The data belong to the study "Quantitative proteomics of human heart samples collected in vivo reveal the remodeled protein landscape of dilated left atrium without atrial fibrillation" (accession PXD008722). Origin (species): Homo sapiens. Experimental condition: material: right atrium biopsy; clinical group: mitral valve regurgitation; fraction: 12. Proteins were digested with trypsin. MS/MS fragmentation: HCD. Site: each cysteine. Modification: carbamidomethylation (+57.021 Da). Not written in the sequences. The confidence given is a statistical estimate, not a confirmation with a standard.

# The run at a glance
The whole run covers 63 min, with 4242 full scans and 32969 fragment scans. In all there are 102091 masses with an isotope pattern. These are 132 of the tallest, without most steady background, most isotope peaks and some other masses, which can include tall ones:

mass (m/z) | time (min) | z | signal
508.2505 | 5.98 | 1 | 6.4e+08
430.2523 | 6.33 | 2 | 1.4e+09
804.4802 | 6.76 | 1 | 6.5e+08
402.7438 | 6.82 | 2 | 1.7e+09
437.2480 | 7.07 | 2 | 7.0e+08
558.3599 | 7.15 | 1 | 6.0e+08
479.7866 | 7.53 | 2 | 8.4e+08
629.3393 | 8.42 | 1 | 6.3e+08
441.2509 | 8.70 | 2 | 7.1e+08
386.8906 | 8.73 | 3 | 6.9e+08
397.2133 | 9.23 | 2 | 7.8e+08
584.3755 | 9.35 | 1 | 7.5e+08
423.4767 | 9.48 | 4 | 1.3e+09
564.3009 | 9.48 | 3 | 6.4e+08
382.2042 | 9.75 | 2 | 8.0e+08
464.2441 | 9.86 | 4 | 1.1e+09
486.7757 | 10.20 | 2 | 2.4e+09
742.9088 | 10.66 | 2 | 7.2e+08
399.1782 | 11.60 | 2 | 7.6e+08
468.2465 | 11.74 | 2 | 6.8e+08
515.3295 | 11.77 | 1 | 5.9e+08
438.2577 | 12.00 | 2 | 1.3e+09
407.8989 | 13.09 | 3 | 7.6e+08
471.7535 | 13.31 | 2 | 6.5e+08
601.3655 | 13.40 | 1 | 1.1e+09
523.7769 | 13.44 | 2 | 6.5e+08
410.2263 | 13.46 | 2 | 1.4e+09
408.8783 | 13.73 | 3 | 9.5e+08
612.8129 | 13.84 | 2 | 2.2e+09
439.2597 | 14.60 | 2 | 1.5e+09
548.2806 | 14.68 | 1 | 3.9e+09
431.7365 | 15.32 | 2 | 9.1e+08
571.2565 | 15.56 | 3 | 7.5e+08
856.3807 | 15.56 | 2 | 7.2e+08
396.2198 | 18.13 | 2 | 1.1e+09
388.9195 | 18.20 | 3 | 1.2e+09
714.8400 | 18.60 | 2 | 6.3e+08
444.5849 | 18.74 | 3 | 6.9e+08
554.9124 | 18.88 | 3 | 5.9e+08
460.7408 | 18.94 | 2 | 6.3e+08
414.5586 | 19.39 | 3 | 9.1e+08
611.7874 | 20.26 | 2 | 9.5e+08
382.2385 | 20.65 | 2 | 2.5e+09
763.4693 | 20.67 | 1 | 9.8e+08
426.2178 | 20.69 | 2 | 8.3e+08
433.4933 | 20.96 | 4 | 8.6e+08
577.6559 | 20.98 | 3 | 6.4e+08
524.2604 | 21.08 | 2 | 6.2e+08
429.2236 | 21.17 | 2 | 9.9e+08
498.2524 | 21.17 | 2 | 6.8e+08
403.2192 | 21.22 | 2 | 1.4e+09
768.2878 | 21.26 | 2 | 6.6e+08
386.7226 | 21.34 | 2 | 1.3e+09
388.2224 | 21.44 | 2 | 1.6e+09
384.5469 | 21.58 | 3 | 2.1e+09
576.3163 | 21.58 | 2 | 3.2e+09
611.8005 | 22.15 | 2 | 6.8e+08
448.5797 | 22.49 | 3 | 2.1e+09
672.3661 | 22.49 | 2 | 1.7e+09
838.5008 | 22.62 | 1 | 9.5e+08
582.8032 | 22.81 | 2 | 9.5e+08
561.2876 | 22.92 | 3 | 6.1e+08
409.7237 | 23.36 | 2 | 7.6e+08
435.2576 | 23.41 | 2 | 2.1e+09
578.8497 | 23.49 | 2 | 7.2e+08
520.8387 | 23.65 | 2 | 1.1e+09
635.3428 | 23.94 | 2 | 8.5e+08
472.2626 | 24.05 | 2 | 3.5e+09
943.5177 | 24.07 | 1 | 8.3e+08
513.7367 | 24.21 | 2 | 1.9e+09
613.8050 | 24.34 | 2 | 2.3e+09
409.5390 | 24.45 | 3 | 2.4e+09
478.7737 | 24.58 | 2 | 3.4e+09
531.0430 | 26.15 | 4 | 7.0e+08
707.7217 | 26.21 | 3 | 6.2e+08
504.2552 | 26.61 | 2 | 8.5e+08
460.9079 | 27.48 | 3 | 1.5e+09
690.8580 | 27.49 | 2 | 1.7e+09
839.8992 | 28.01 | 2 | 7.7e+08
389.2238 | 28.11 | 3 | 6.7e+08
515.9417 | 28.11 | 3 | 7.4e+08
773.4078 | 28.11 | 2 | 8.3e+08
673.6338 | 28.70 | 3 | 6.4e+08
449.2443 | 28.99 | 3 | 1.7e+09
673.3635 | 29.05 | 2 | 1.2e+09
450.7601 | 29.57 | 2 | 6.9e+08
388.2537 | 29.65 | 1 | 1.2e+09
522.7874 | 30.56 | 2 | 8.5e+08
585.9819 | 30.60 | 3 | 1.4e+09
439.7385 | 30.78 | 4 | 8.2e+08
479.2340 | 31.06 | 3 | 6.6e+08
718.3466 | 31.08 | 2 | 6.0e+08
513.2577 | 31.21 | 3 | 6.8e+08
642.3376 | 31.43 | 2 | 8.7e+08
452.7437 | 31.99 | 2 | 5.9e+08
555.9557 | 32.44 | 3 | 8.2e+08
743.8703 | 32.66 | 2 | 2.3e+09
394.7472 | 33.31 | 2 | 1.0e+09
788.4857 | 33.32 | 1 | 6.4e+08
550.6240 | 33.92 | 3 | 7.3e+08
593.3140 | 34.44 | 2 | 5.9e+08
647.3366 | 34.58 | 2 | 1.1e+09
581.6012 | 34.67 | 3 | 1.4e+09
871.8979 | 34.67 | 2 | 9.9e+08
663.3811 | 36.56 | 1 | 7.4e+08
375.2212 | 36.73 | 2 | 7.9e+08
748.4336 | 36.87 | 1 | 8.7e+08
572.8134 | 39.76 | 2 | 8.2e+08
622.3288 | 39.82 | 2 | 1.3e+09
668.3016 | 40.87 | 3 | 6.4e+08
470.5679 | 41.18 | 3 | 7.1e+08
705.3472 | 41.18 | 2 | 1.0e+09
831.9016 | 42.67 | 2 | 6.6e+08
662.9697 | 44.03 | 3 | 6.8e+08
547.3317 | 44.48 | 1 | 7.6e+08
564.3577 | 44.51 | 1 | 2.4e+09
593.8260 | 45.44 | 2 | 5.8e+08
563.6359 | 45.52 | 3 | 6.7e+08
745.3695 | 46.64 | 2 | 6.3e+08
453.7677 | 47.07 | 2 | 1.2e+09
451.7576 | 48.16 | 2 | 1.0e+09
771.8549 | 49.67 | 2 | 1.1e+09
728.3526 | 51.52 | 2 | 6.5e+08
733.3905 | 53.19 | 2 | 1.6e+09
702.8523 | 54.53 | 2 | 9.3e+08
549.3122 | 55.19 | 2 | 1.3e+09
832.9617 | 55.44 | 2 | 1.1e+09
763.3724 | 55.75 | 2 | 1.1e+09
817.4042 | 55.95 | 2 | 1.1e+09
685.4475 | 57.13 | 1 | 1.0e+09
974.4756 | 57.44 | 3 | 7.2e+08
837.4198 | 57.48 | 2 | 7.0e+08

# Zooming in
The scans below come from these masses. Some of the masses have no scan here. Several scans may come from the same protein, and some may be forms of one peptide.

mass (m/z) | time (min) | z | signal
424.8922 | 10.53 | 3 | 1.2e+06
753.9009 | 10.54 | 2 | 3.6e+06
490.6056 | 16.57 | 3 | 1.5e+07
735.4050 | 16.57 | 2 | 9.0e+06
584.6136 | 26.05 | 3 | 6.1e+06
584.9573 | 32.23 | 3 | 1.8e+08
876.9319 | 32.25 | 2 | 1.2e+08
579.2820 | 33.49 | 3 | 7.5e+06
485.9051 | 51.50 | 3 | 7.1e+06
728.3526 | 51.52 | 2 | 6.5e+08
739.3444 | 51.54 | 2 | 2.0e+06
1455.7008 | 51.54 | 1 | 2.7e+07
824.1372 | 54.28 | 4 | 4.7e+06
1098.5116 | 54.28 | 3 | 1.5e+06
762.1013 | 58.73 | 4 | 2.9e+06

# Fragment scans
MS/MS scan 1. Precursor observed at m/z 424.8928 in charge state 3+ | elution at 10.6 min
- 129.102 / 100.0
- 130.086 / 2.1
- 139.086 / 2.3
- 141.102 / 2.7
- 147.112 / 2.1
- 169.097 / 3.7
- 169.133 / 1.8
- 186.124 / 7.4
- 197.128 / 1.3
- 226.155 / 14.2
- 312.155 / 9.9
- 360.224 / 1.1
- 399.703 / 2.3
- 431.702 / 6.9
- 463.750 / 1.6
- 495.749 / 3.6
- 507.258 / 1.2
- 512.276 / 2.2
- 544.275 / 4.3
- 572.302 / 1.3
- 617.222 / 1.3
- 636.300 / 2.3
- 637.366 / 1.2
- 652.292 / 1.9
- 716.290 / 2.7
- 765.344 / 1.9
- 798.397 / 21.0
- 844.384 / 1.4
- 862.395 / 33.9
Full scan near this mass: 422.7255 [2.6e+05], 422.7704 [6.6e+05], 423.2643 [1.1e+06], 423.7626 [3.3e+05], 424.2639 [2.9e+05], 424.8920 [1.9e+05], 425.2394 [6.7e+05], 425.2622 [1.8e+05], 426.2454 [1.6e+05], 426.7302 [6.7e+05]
Fragment matches: 147.112 [y1 +K]; 360.224 [y3 +NV]; 507.258 [y4 +M[Oxidation]]; 636.300 [y5 +E]; 765.344 [y6 +E]; 862.395 [y7 +P]; 431.702 [y7^2]; 495.749 [y8^2 +K]; 544.275 [y9^2 +P]; 186.124 [b2 +GK]; 637.366 [b6]; 129.102 [y1-H2O]; 130.086 [y1-NH3]; 572.302 [y5-CH4SO]; 798.397 [y7-CH4SO]; 844.384 [y7-H2O]; 399.703 [y7-CH4SO^2]; 463.750 [y8-CH4SO^2]; 512.276 [y9-CH4SO^2]; 169.097 [b2-NH3]; 617.222 [int(PEEM[Oxidation]N)]; 716.290 [int(PEEM[Oxidation]NV)]
Leading candidate: GKPKPEEM[Oxidation]NVK
Estimated confidence: 99%
From: Myosin light chain 4 (MYL4, P12829)

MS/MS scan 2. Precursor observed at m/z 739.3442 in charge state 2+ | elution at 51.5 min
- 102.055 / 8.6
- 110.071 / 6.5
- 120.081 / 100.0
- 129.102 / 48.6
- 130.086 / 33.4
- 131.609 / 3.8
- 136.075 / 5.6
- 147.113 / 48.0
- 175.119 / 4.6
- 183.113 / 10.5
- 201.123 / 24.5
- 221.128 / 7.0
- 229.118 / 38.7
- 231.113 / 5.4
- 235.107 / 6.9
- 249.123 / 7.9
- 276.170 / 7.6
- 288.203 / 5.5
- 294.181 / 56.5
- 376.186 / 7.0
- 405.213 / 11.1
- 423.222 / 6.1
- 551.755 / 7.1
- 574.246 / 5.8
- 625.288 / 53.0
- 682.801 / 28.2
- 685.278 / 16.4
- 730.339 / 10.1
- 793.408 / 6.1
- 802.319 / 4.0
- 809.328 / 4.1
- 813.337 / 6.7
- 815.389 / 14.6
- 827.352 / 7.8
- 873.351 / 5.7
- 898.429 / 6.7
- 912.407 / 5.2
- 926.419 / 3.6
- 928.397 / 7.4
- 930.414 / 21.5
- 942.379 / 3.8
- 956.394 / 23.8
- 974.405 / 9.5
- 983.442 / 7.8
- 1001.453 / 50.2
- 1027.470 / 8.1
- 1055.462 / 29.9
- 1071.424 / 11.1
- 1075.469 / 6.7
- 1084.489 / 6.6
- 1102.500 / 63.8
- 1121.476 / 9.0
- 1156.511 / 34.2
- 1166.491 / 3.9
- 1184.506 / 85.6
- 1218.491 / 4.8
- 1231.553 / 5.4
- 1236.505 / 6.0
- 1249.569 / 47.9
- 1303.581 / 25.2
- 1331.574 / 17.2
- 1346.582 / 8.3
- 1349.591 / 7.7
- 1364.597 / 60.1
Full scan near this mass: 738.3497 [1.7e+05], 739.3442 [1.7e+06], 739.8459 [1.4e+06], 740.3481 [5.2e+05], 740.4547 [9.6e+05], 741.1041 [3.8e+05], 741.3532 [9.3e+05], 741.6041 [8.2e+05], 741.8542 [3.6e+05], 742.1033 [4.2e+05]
Fragment matches: 147.113 [y1 +K]; 294.181 [y2 +F]; 423.222 [y3 +E]; 793.408 [y6 +QIE]; 930.414 [y7 +D[Cation:Na]]; 1001.453 [y8 +A]; 1102.500 [y9 +T]; 551.755 [y9^2]; 1249.569 [y10 +F]; 625.288 [y10^2]; 1364.597 [y11 +D]; 682.801 [y11^2]; 229.118 [b2 +ID]; 376.186 [b3 +F]; 685.278 [b6 +TAD[Cation:Na]]; 813.337 [b7 +Q]; 926.419 [b8 +I]; 1055.462 [b9 +E]; 1184.506 [b10 +E]; 1331.574 [b11 +F]; 129.102 [y1-H2O]; 130.086 [y1-NH3]; 276.170 [y2-H2O]; 405.213 [y3-H2O]; 912.407 [y7-H2O]; 983.442 [y8-H2O]; 1084.489 [y9-H2O]; 1231.553 [y10-H2O]; 1346.582 [y11-H2O]; 1166.491 [b10-H2O]; 201.123 [a2]; 898.429 [a8]; 1027.470 [a9]; 1156.511 [a10]; 1303.581 [a11]; 730.339 [p-H2O^2]; 221.128 [int(FT-CO)]; 231.113 [int(FT-H2O)]; 249.123 [int(FT)]; 102.055 [immonium E]; 120.081 [immonium F]
Leading candidate: IDFTADQIEEFK plus a sodium ion in place of a proton (+21.982 Da), site not determined
Estimated confidence: 90%
From: Myosin light chain 4 (MYL4, P12829)

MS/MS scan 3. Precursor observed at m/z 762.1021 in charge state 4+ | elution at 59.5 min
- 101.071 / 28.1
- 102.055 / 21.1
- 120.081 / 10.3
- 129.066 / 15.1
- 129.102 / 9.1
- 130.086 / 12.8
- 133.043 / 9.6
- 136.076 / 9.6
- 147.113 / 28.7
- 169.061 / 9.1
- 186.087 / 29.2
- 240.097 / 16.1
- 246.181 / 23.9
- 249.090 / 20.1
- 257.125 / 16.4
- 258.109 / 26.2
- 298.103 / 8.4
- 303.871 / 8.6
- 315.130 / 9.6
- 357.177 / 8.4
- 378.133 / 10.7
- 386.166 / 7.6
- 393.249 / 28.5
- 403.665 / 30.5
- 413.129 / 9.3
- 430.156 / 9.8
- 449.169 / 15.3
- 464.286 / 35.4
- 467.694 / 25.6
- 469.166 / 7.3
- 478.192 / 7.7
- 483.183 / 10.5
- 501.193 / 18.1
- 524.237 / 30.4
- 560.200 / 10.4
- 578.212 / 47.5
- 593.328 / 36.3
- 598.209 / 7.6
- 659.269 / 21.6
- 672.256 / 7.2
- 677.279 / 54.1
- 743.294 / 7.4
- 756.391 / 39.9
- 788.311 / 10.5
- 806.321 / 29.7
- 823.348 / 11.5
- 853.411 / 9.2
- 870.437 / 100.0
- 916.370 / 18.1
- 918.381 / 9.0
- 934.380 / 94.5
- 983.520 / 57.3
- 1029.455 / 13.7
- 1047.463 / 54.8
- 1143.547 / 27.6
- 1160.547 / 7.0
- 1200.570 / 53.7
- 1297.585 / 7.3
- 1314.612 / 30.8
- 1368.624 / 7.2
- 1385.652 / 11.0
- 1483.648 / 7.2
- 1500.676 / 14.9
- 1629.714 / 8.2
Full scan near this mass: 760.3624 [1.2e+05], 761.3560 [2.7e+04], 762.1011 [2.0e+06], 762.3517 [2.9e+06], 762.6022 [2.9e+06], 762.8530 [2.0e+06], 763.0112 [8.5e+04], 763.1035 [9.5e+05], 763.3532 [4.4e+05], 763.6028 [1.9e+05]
Fragment matches: 147.113 [y1 +K]; 246.181 [y2 +V]; 393.249 [y3 +F]; 464.286 [y4 +A]; 593.328 [y5 +E]; 756.391 [y6 +Y]; 870.437 [y7 +N]; 983.520 [y8 +I]; 1143.547 [y9 +C]; 1200.570 [y10 +G]; 1314.612 [y11 +N]; 1385.652 [y12 +A]; 1500.676 [y13 +D]; 1629.714 [y14 +E]; 249.090 [b2 +M[Oxidation]T]; 378.133 [b3 +E]; 449.169 [b4 +A]; 578.212 [b5 +E]; 677.279 [b6 +V]; 806.321 [b7 +E]; 934.380 [b8 +Q]; 1047.463 [b9 +L]; 1160.547 [b10 +L]; 129.102 [y1-H2O]; 130.086 [y1-NH3]; 853.411 [y7-NH3]; 1297.585 [y11-NH3]; 1368.624 [y12-NH3]; 1483.648 [y13-NH3]; 560.200 [b5-H2O]; 659.269 [b6-H2O]; 788.311 [b7-H2O]; 916.370 [b8-H2O]; 1029.455 [b9-H2O]; 129.066 [int(AG)]; 186.087 [int(GQ)]; 240.097 [int(EQ-H2O)]; 257.125 [int(AGQ)]; 258.109 [int(EQ)]; 315.130 [int(GQE)]; 357.177 [int(VEQ)]; 386.166 [int(AGQE)]; 430.156 [int(GQED)]; 478.192 [int(NYEA)]; 101.071 [immonium Q]; 102.055 [immonium E]; 120.081 [immonium F]; 133.043 [immonium C(cam)]; 136.076 [immonium Y]
Leading candidate: M[Oxidation]TEAEVEQLLAGQEDANGCINYEAFVK
Estimated confidence: 99%
From: Myosin light chain 4 (MYL4, P12829)

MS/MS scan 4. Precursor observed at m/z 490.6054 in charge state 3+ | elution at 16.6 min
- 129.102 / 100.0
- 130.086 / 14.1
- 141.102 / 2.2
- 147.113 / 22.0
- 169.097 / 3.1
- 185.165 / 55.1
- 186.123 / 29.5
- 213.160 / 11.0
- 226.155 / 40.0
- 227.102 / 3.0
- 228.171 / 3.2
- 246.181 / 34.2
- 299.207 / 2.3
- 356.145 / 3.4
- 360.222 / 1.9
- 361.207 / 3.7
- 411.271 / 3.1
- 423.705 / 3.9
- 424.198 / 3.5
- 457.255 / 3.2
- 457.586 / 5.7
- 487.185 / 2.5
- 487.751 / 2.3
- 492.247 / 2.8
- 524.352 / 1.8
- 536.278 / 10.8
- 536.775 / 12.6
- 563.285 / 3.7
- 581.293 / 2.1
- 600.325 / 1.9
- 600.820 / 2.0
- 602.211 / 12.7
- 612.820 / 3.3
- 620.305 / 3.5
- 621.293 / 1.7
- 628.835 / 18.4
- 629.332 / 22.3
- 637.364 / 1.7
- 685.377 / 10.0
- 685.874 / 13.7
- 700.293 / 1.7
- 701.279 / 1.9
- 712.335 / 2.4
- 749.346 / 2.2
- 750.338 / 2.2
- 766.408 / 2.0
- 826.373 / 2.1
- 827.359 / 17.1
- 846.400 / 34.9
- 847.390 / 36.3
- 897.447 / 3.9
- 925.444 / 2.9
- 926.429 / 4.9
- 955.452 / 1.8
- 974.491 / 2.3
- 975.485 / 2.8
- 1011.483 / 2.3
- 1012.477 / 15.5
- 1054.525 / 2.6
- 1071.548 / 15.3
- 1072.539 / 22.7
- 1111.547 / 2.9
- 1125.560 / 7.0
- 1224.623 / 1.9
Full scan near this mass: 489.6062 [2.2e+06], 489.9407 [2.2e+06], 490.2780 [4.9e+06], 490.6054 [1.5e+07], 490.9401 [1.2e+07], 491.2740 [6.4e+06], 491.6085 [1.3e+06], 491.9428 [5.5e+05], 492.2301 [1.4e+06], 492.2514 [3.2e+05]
Fragment matches: 147.113 [y1 +K]; 246.181 [y2 +V]; 361.207 [y3 +N[Deamidated]]; 492.247 [y4 +M]; 621.293 [y5 +E]; 750.338 [y6 +E]; 847.390 [y7 +P]; 424.198 [y7^2]; 975.485 [y8 +K]; 1072.539 [y9 +P]; 536.775 [y9^2]; 600.820 [y10^2 +K]; 629.332 [y11^2 +G]; 685.874 [y12^2 +L]; 457.586 [y12^3]; 213.160 [b2 +VL]; 1224.623 [b11]; 612.820 [b11^2]; 129.102 [y1-H2O]; 130.086 [y1-NH3]; 228.171 [y2-H2O]; 1054.525 [y9-H2O]; 185.165 [a2]; 186.123 [int(GK)]; 226.155 [int(KP)]; 227.102 [int(PE)]; 299.207 [int(LGK)]; 356.145 [int(PEE)]; 411.271 [int(GKPK)]; 487.185 [int(PEEM)]; 581.293 [int(PKPEE)]; 602.211 [int(PEEMN[Deamidated])]; 701.279 [int(PEEMN[Deamidated]V)]; 712.335 [int(PKPEEM)]
Leading candidate: VLGKPKPEEMN[Deamidated]VK
Estimated confidence: 99%
From: Myosin light chain 4 (MYL4, P12829)

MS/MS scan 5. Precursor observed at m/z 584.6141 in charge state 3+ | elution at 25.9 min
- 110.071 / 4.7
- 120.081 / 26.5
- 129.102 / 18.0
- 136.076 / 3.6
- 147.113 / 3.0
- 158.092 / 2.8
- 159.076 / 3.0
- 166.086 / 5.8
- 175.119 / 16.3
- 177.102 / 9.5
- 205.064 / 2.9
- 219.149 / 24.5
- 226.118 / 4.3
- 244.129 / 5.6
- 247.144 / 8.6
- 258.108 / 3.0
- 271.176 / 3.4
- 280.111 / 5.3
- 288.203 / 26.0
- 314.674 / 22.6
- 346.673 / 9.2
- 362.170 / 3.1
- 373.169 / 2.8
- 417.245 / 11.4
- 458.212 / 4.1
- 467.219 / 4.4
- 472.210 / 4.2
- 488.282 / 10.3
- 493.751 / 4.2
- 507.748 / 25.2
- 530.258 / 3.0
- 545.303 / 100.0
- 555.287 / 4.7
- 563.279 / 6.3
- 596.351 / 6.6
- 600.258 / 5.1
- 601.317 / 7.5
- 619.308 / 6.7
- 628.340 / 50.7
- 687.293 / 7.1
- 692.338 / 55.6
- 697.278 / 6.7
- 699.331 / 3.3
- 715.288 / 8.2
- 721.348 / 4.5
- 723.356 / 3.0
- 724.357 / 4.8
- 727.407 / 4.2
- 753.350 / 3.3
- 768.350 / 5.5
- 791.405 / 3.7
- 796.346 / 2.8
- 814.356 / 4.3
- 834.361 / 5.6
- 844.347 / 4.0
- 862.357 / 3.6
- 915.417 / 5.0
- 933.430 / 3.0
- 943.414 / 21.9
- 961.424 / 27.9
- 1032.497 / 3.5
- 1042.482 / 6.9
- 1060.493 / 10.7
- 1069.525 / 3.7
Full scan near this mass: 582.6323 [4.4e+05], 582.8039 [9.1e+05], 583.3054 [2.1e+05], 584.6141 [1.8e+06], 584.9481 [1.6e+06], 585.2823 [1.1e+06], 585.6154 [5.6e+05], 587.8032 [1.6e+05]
Fragment matches: 175.119 [y1 +R]; 288.203 [y2 +L]; 417.245 [y3 +E]; 488.282 [y4 +A]; 545.303 [y5 +G]; 692.338 [y6 +M[Oxidation]]; 346.673 [y6^2]; 791.405 [y7 +V]; 753.350 [y14^2]; 247.144 [b2 +VF]; 362.170 [b3 +D]; 619.308 [b5 +KE]; 961.424 [b9]; 1060.493 [b10 +V]; 158.092 [y1-NH3]; 271.176 [y2-NH3]; 628.340 [y6-CH4SO]; 314.674 [y6-CH4SO^2]; 727.407 [y7-CH4SO]; 1069.525 [y11-CH4SO]; 721.348 [y14-CH4SO^2]; 943.414 [b9-H2O]; 472.210 [b9-H2O^2]; 1042.482 [b10-H2O]; 219.149 [a2]; 933.430 [a9]; 1032.497 [a10]; 563.279 [p-CH4SO^3]; 159.076 [int(GT)]; 205.064 [int(M[Oxidation]G)]; 244.129 [int(DK)]; 258.108 [int(GAE)]; 373.169 [int(DKE)]; 120.081 [immonium F]
Leading candidate: VFDKESN[Ammonia-loss]GTVM[Oxidation]GAELR
Estimated confidence: 70%
Not ruled out: other (confidence 30%)
From: Myosin light chain 4 (MYL4, P12829), if the peptide is right

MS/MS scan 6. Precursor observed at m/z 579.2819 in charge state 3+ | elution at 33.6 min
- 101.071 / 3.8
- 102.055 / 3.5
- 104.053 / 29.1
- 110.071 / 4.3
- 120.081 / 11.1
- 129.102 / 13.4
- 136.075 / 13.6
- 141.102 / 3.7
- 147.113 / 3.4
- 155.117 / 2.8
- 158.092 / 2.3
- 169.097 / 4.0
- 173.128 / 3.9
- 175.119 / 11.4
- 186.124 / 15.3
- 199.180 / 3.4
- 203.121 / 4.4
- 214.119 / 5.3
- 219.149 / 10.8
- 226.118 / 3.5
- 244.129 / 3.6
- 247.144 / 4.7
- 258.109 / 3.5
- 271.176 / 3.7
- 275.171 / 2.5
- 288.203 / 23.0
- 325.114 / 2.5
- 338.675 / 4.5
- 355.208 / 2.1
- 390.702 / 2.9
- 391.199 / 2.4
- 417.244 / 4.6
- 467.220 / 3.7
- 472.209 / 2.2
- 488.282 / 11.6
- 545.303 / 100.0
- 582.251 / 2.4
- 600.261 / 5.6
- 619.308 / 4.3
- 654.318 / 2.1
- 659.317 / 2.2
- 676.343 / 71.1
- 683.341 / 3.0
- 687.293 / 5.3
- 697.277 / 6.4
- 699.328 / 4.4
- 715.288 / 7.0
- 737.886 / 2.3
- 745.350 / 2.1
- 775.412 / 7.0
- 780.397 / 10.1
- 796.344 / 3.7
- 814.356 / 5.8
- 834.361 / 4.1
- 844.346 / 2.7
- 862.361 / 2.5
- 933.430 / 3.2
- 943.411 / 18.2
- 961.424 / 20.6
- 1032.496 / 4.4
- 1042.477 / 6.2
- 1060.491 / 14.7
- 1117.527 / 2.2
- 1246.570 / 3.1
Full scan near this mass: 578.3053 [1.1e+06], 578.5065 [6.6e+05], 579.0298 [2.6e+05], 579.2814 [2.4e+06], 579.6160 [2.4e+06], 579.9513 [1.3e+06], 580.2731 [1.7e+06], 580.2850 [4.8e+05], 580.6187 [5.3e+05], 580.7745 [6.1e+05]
Fragment matches: 175.119 [y1 +R]; 288.203 [y2 +L]; 417.244 [y3 +E]; 488.282 [y4 +A]; 545.303 [y5 +G]; 676.343 [y6 +M]; 338.675 [y6^2]; 775.412 [y7 +V]; 1117.527 [y11]; 1246.570 [y12 +E]; 745.350 [y14^2 +DK]; 247.144 [b2 +VF]; 619.308 [b5 +DKE]; 961.424 [b9]; 1060.491 [b10 +V]; 158.092 [y1-NH3]; 271.176 [y2-NH3]; 659.317 [y6-NH3]; 943.411 [b9-H2O]; 472.209 [b9-H2O^2]; 1042.477 [b10-H2O]; 219.149 [a2]; 933.430 [a9]; 1032.496 [a10]; 244.129 [int(DK)]; 258.109 [int(GAE)]; 391.199 [int(FDK)]; 102.055 [immonium E]; 104.053 [immonium M]; 120.081 [immonium F]
Leading candidate: VFDKESN[Ammonia-loss]GTVMGAELR
Estimated confidence: 70%
Not ruled out: other (confidence 30%)
From: Myosin light chain 4 (MYL4, P12829), if the peptide is right

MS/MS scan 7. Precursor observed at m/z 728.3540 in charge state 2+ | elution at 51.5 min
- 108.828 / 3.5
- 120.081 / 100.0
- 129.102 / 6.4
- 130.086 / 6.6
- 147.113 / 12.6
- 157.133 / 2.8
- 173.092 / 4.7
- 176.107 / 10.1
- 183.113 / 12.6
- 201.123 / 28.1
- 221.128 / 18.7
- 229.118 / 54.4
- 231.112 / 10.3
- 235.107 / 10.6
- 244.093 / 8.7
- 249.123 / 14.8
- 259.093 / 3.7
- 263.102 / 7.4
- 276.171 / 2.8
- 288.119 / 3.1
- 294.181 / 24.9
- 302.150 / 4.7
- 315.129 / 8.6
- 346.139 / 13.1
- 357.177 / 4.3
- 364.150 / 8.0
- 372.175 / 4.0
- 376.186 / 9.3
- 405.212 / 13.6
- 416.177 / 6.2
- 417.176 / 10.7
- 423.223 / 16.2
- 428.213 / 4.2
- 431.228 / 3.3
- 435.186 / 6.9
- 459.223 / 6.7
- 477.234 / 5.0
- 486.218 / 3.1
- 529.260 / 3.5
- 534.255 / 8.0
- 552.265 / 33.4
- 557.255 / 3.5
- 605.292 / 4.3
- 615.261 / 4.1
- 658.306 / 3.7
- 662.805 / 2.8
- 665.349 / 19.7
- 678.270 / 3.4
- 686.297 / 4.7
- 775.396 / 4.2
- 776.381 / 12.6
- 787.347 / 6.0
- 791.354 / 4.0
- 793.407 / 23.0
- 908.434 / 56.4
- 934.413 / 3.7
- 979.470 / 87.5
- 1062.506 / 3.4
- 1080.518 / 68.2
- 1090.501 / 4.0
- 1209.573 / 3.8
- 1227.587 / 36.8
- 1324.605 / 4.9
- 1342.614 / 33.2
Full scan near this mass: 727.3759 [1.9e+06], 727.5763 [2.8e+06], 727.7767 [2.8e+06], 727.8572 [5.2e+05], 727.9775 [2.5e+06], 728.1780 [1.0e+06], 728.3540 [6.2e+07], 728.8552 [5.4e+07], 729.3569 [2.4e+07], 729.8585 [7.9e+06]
Relative to scan 2, this peptide measures about 21.98 Da lighter. The peaks in common include scan 2's b2, b3, y1, y2, y3 and y6. Moved by the same mass: scan 2's b7 to 791.354, y7 to 908.434, y8 to 979.470, y9 to 1080.518, y10 to 1227.587.
Fragment matches: 147.113 [y1 +K]; 294.181 [y2 +F]; 423.223 [y3 +E]; 552.265 [y4 +E]; 665.349 [y5 +I]; 793.407 [y6 +Q]; 908.434 [y7 +D]; 979.470 [y8 +A]; 1080.518 [y9 +T]; 1227.587 [y10 +F]; 1342.614 [y11 +D]; 229.118 [b2 +ID]; 376.186 [b3 +F]; 477.234 [b4 +T]; 791.354 [b7 +ADQ]; 129.102 [y1-H2O]; 130.086 [y1-NH3]; 276.171 [y2-H2O]; 405.212 [y3-H2O]; 534.255 [y4-H2O]; 775.396 [y6-H2O]; 776.381 [y6-NH3]; 1062.506 [y9-H2O]; 1209.573 [y10-H2O]; 605.292 [y10-H2O^2]; 1324.605 [y11-H2O]; 662.805 [y11-H2O^2]; 459.223 [b4-H2O]; 201.123 [a2]; 173.092 [int(TA)]; 221.128 [int(FT-CO)]; 231.112 [int(FT-H2O)]; 235.107 [int(DF-CO)]; 244.093 [int(DQ)]; 249.123 [int(FT)]; 259.093 [int(EE)]; 263.102 [int(DF)]; 288.119 [int(TAD)]; 315.129 [int(ADQ)]; 346.139 [int(DFT-H2O)]; 357.177 [int(DQI)]; 364.150 [int(DFT)]; 372.175 [int(IEE)]; 416.177 [int(TADQ)]; 428.213 [int(ADQI)]; 435.186 [int(DFTA)]; 486.218 [int(DQIE)]; 120.081 [immonium F]
Leading candidate: IDFTADQIEEFK
Estimated confidence: 99%
From: Myosin light chain 4 (MYL4, P12829)

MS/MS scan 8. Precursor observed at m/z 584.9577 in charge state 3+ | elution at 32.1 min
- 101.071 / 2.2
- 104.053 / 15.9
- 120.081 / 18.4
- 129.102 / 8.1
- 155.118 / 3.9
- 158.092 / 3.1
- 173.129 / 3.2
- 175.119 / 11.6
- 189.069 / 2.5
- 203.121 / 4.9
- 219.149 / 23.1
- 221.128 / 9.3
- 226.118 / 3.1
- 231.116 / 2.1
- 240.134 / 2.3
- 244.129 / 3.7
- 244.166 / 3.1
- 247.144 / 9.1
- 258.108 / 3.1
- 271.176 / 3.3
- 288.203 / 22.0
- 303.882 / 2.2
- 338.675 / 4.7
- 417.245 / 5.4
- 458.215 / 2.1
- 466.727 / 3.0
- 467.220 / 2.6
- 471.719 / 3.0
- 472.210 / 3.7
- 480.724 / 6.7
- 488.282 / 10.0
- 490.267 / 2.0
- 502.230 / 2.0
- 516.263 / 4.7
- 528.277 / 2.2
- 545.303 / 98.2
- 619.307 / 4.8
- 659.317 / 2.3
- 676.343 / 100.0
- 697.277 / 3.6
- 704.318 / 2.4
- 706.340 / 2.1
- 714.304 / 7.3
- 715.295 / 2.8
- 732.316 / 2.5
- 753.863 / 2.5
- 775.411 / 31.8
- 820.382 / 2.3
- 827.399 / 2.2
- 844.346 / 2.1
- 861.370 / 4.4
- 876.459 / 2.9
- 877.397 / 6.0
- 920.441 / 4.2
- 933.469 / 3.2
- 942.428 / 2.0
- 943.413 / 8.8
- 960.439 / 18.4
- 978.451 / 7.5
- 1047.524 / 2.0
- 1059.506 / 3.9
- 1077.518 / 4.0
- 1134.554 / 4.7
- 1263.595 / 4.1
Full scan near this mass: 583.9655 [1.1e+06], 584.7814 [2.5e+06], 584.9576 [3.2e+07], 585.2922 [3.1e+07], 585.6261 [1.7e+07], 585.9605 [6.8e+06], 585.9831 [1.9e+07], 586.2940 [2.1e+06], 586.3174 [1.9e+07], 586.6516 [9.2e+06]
Fragment matches: 175.119 [y1 +R]; 288.203 [y2 +L]; 417.245 [y3 +E]; 488.282 [y4 +A]; 545.303 [y5 +G]; 676.343 [y6 +M]; 338.675 [y6^2]; 775.411 [y7 +V]; 876.459 [y8 +T]; 1047.524 [y10 +NG]; 1134.554 [y11 +S]; 1263.595 [y12 +E]; 753.863 [y14^2 +DK]; 827.399 [y15^2 +F]; 247.144 [b2 +VF]; 490.267 [b4 +DK]; 619.307 [b5 +E]; 706.340 [b6 +S]; 820.382 [b7 +N]; 877.397 [b8 +G]; 978.451 [b9 +T]; 1077.518 [b10 +V]; 158.092 [y1-NH3]; 271.176 [y2-NH3]; 528.277 [y5-NH3]; 659.317 [y6-NH3]; 960.439 [b9-H2O]; 480.724 [b9-H2O^2]; 1059.506 [b10-H2O]; 219.149 [a2]; 189.069 [int(MG)]; 203.121 [int(VM-CO)]; 231.116 [int(VM)]; 244.129 [int(DK)]; 258.108 [int(GAE)]; 104.053 [immonium M]; 120.081 [immonium F]
Leading candidate: VFDKESNGTVMGAELR
Estimated confidence: 99%
From: Myosin light chain 4 (MYL4, P12829)

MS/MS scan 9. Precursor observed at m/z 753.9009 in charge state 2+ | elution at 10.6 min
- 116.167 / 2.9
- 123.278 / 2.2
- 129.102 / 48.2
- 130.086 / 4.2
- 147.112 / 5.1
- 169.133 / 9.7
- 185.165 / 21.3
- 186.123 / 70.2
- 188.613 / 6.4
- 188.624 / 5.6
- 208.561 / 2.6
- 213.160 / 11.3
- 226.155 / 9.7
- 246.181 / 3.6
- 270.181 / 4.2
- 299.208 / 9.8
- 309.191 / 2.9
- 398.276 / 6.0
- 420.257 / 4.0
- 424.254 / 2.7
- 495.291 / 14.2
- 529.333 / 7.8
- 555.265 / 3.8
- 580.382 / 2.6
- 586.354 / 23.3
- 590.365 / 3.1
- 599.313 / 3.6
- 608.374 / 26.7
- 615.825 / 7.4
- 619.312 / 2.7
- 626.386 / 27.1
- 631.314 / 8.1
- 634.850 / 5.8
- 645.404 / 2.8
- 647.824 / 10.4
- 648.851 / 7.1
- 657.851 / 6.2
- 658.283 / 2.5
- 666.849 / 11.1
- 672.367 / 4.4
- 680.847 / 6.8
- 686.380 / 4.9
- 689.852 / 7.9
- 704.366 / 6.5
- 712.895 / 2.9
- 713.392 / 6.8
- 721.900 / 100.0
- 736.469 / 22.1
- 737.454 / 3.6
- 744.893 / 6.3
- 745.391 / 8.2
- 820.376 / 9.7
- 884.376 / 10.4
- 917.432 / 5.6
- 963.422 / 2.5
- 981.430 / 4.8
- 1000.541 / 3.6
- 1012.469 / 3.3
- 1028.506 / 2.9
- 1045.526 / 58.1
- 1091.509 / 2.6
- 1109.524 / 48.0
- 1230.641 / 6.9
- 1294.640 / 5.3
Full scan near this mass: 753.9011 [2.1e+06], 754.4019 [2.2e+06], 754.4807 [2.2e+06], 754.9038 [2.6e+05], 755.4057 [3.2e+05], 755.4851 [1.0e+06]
Against scan 4, this peptide measures about 36.99 Da heavier. Recurring here: that scan's b2, y1 and y2. Shifted by that mass, divided by the ion's charge: that scan's b11^2 to 631.314, y5 to 658.283, y7 to 884.376, y8 to 1012.469, y9 to 1109.524.
Fragment matches: 147.112 [y1 +K]; 246.181 [y2 +V]; 658.283 [y5 +E[Cation:Na]M[Oxidation]N]; 884.376 [y7 +PE]; 1012.469 [y8 +K]; 1109.524 [y9 +P]; 555.265 [y9^2]; 619.312 [y10^2 +K]; 1294.640 [y11 +G]; 647.824 [y11^2]; 704.366 [y12^2 +L]; 213.160 [b2 +VL]; 270.181 [b3 +G]; 398.276 [b4 +K]; 1000.541 [b9]; 631.314 [b11^2 +M[Oxidation]N]; 680.847 [b12^2 +V]; 129.102 [y1-H2O]; 130.086 [y1-NH3]; 820.376 [y7-CH4SO]; 1045.526 [y9-CH4SO]; 1091.509 [y9-H2O]; 1230.641 [y11-CH4SO]; 615.825 [y11-CH4SO^2]; 672.367 [y12-CH4SO^2]; 185.165 [a2]; 721.900 [p-CH4SO^2]; 744.893 [p-H2O^2]; 745.391 [p-NH3^2]; 299.208 [int(LGK)]
Leading candidate: VLGKPKPEEM[Oxidation]NVK, carrying a sodium ion in place of a proton (+21.982 Da) at an undetermined site
Estimated confidence: 90%
From: Myosin light chain 4 (MYL4, P12829)

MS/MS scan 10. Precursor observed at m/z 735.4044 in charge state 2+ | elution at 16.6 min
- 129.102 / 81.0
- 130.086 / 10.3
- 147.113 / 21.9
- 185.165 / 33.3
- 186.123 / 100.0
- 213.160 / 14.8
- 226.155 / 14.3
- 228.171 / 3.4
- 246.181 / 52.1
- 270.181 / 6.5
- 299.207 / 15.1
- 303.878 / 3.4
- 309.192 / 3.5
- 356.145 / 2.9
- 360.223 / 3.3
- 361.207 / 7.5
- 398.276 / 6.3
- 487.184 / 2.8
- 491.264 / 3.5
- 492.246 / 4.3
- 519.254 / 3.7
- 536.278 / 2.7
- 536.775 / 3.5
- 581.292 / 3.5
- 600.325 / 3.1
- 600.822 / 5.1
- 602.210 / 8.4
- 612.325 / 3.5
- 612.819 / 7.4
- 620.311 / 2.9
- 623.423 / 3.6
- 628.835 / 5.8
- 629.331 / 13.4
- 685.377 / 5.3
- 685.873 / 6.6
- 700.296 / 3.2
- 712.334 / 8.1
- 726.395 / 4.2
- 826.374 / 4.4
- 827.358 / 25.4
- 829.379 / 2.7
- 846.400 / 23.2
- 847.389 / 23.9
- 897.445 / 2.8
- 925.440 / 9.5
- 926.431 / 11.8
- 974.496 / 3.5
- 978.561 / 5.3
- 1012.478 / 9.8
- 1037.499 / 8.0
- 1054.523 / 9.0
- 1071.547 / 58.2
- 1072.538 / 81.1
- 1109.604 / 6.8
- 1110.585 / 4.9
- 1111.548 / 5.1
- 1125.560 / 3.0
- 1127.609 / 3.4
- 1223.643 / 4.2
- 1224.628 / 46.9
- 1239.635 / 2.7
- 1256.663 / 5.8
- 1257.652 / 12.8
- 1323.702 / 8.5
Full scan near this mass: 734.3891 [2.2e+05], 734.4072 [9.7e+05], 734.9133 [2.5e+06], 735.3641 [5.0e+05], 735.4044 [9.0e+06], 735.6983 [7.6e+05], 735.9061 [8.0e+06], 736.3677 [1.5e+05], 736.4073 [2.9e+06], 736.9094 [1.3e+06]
Same neutral mass as scan 4, in a different charge state and at about the same time. Recurring here: that scan's y3, y4, y7, y9, y9^2, y10^2, y11^2 and y12^2.
Fragment matches: 147.113 [y1 +K]; 246.181 [y2 +V]; 361.207 [y3 +N[Deamidated]]; 492.246 [y4 +M]; 847.389 [y7 +PEE]; 1072.538 [y9 +PK]; 536.775 [y9^2]; 600.822 [y10^2 +K]; 1257.652 [y11 +G]; 629.331 [y11^2]; 685.873 [y12^2 +L]; 213.160 [b2 +VL]; 270.181 [b3 +G]; 398.276 [b4 +K]; 623.423 [b6 +PK]; 978.561 [b9 +PEE]; 1109.604 [b10 +M]; 1224.628 [b11 +N[Deamidated]]; 612.819 [b11^2]; 1323.702 [b12 +V]; 129.102 [y1-H2O]; 130.086 [y1-NH3]; 228.171 [y2-H2O]; 829.379 [y7-H2O]; 1054.523 [y9-H2O]; 1239.635 [y11-H2O]; 185.165 [a2]; 726.395 [p-H2O^2]; 186.123 [int(GK)]; 226.155 [int(KP)]; 299.207 [int(LGK)]; 356.145 [int(PEE)]; 487.184 [int(PEEM)]; 581.292 [int(PKPEE)]; 602.210 [int(PEEMN[Deamidated])]; 712.334 [int(PKPEEM)]
Leading candidate: VLGKPKPEEMN[Deamidated]VK
Estimated confidence: 99%
From: Myosin light chain 4 (MYL4, P12829)

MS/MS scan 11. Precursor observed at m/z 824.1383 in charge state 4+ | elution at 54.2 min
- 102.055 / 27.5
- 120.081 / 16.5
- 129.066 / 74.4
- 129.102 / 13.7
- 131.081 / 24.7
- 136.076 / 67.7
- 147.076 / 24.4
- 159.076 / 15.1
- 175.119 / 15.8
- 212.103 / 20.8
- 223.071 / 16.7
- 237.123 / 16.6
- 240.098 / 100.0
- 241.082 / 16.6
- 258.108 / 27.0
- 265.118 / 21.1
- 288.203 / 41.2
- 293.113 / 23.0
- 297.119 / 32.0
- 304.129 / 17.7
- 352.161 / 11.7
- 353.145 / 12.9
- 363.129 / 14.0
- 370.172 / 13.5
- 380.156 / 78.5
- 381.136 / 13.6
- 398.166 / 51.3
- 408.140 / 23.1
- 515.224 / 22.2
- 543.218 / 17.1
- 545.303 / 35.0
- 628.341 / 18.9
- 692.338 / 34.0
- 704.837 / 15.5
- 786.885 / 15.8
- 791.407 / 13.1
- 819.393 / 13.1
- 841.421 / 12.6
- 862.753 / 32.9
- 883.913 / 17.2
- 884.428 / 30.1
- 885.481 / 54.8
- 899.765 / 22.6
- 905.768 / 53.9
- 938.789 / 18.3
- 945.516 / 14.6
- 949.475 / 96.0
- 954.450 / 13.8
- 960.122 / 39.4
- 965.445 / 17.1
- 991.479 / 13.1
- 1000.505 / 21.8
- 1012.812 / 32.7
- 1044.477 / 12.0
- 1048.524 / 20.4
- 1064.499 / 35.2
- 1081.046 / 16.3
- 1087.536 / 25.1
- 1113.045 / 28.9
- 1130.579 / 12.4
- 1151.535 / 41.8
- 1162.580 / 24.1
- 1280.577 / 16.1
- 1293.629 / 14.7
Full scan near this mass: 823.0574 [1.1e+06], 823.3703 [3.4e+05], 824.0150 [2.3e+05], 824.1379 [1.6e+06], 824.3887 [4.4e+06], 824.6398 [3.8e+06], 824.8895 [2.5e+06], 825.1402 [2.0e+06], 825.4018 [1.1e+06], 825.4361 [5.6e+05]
Relative to scan 8, this peptide measures about 1540.67 Da heavier. The peaks in common include that scan's y1, y2 and y5.
Fragment matches: 175.119 [y1 +R]; 288.203 [y2 +L]; 545.303 [y5 +GAE]; 692.338 [y6 +M[Oxidation]]; 791.407 [y7 +V]; 949.475 [y9 +GT]; 1064.499 [y10 +N[Deamidated]]; 1151.535 [y11 +S]; 1280.577 [y12 +E]; 704.837 [y13^2 +K]; 1048.524 [y19^2]; 1113.045 [y20^2 +E]; 1162.580 [y21^2 +V]; 1293.629 [y23^2 +DF]; 862.753 [y23^3]; 905.768 [y24^3 +E]; 960.122 [y25^3 +Y]; 1012.812 [y27^3 +GT]; 258.108 [b2 +EQ]; 628.341 [y6-CH4SO]; 885.481 [y9-CH4SO]; 1000.505 [y10-CH4SO]; 1087.536 [y11-CH4SO]; 1081.046 [y20-CH4SO^2]; 1130.579 [y21-CH4SO^2]; 240.098 [b2-H2O]; 241.082 [b2-NH3]; 297.119 [b3-H2O]; 398.166 [b4-H2O]; 102.055 [a1]; 129.066 [int(GA)]; 131.081 [int(GT-CO)]; 159.076 [int(GT)]; 237.123 [int(TY-CO)]; 265.118 [int(TY)]; 293.113 [int(YE)]; 408.140 [int(YED)]; 120.081 [immonium F]; 136.076 [immonium Y]
Leading candidate: EQGTYEDFVEGLRVFDKESN[Deamidated]GTVM[Oxidation]GAELR
Estimated confidence: 99%
From: Myosin light chain 4 (MYL4, P12829)

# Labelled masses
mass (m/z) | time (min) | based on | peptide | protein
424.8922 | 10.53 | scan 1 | GKPKPEEM[Oxidation]NVK | MYL4
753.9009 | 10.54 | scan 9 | VLGKPKPEEM[Oxidation]NVK with a sodium ion in place of a proton (+21.982 Da) (unlocalised) | MYL4
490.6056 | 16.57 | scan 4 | VLGKPKPEEMN[Deamidated]VK | MYL4
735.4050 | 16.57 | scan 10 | VLGKPKPEEMN[Deamidated]VK | MYL4
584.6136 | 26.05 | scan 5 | VFDKESN[Ammonia-loss]GTVM[Oxidation]GAELR (uncertain) | MYL4, if the peptide is right
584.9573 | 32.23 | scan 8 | VFDKESNGTVMGAELR | MYL4
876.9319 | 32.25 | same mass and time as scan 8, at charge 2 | VFDKESNGTVMGAELR | MYL4
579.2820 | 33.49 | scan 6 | VFDKESN[Ammonia-loss]GTVMGAELR (uncertain) | MYL4, if the peptide is right
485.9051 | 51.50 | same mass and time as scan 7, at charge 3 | IDFTADQIEEFK | MYL4
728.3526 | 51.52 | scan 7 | IDFTADQIEEFK | MYL4
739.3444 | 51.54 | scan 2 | IDFTADQIEEFK + a sodium ion in place of a proton (+21.982 Da) (site open) | MYL4
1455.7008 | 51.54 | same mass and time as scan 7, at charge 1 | IDFTADQIEEFK | MYL4
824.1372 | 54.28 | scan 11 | EQGTYEDFVEGLRVFDKESN[Deamidated]GTVM[Oxidation]GAELR | MYL4
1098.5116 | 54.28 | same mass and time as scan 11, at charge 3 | EQGTYEDFVEGLRVFDKESN[Deamidated]GTVM[Oxidation]GAELR | MYL4
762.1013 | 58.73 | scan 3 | M[Oxidation]TEAEVEQLLAGQEDANGCINYEAFVK | MYL4

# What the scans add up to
- Scans 1, 2, 3, 4, 7, 8, 9, 10 and 11: 6 peptides of Myosin light chain 4 (MYL4, P12829). These scans cover residues 46-57, 97-109, 128-156 and 166-192 of its 197 residues. Scans 5 and 6 may belong here too.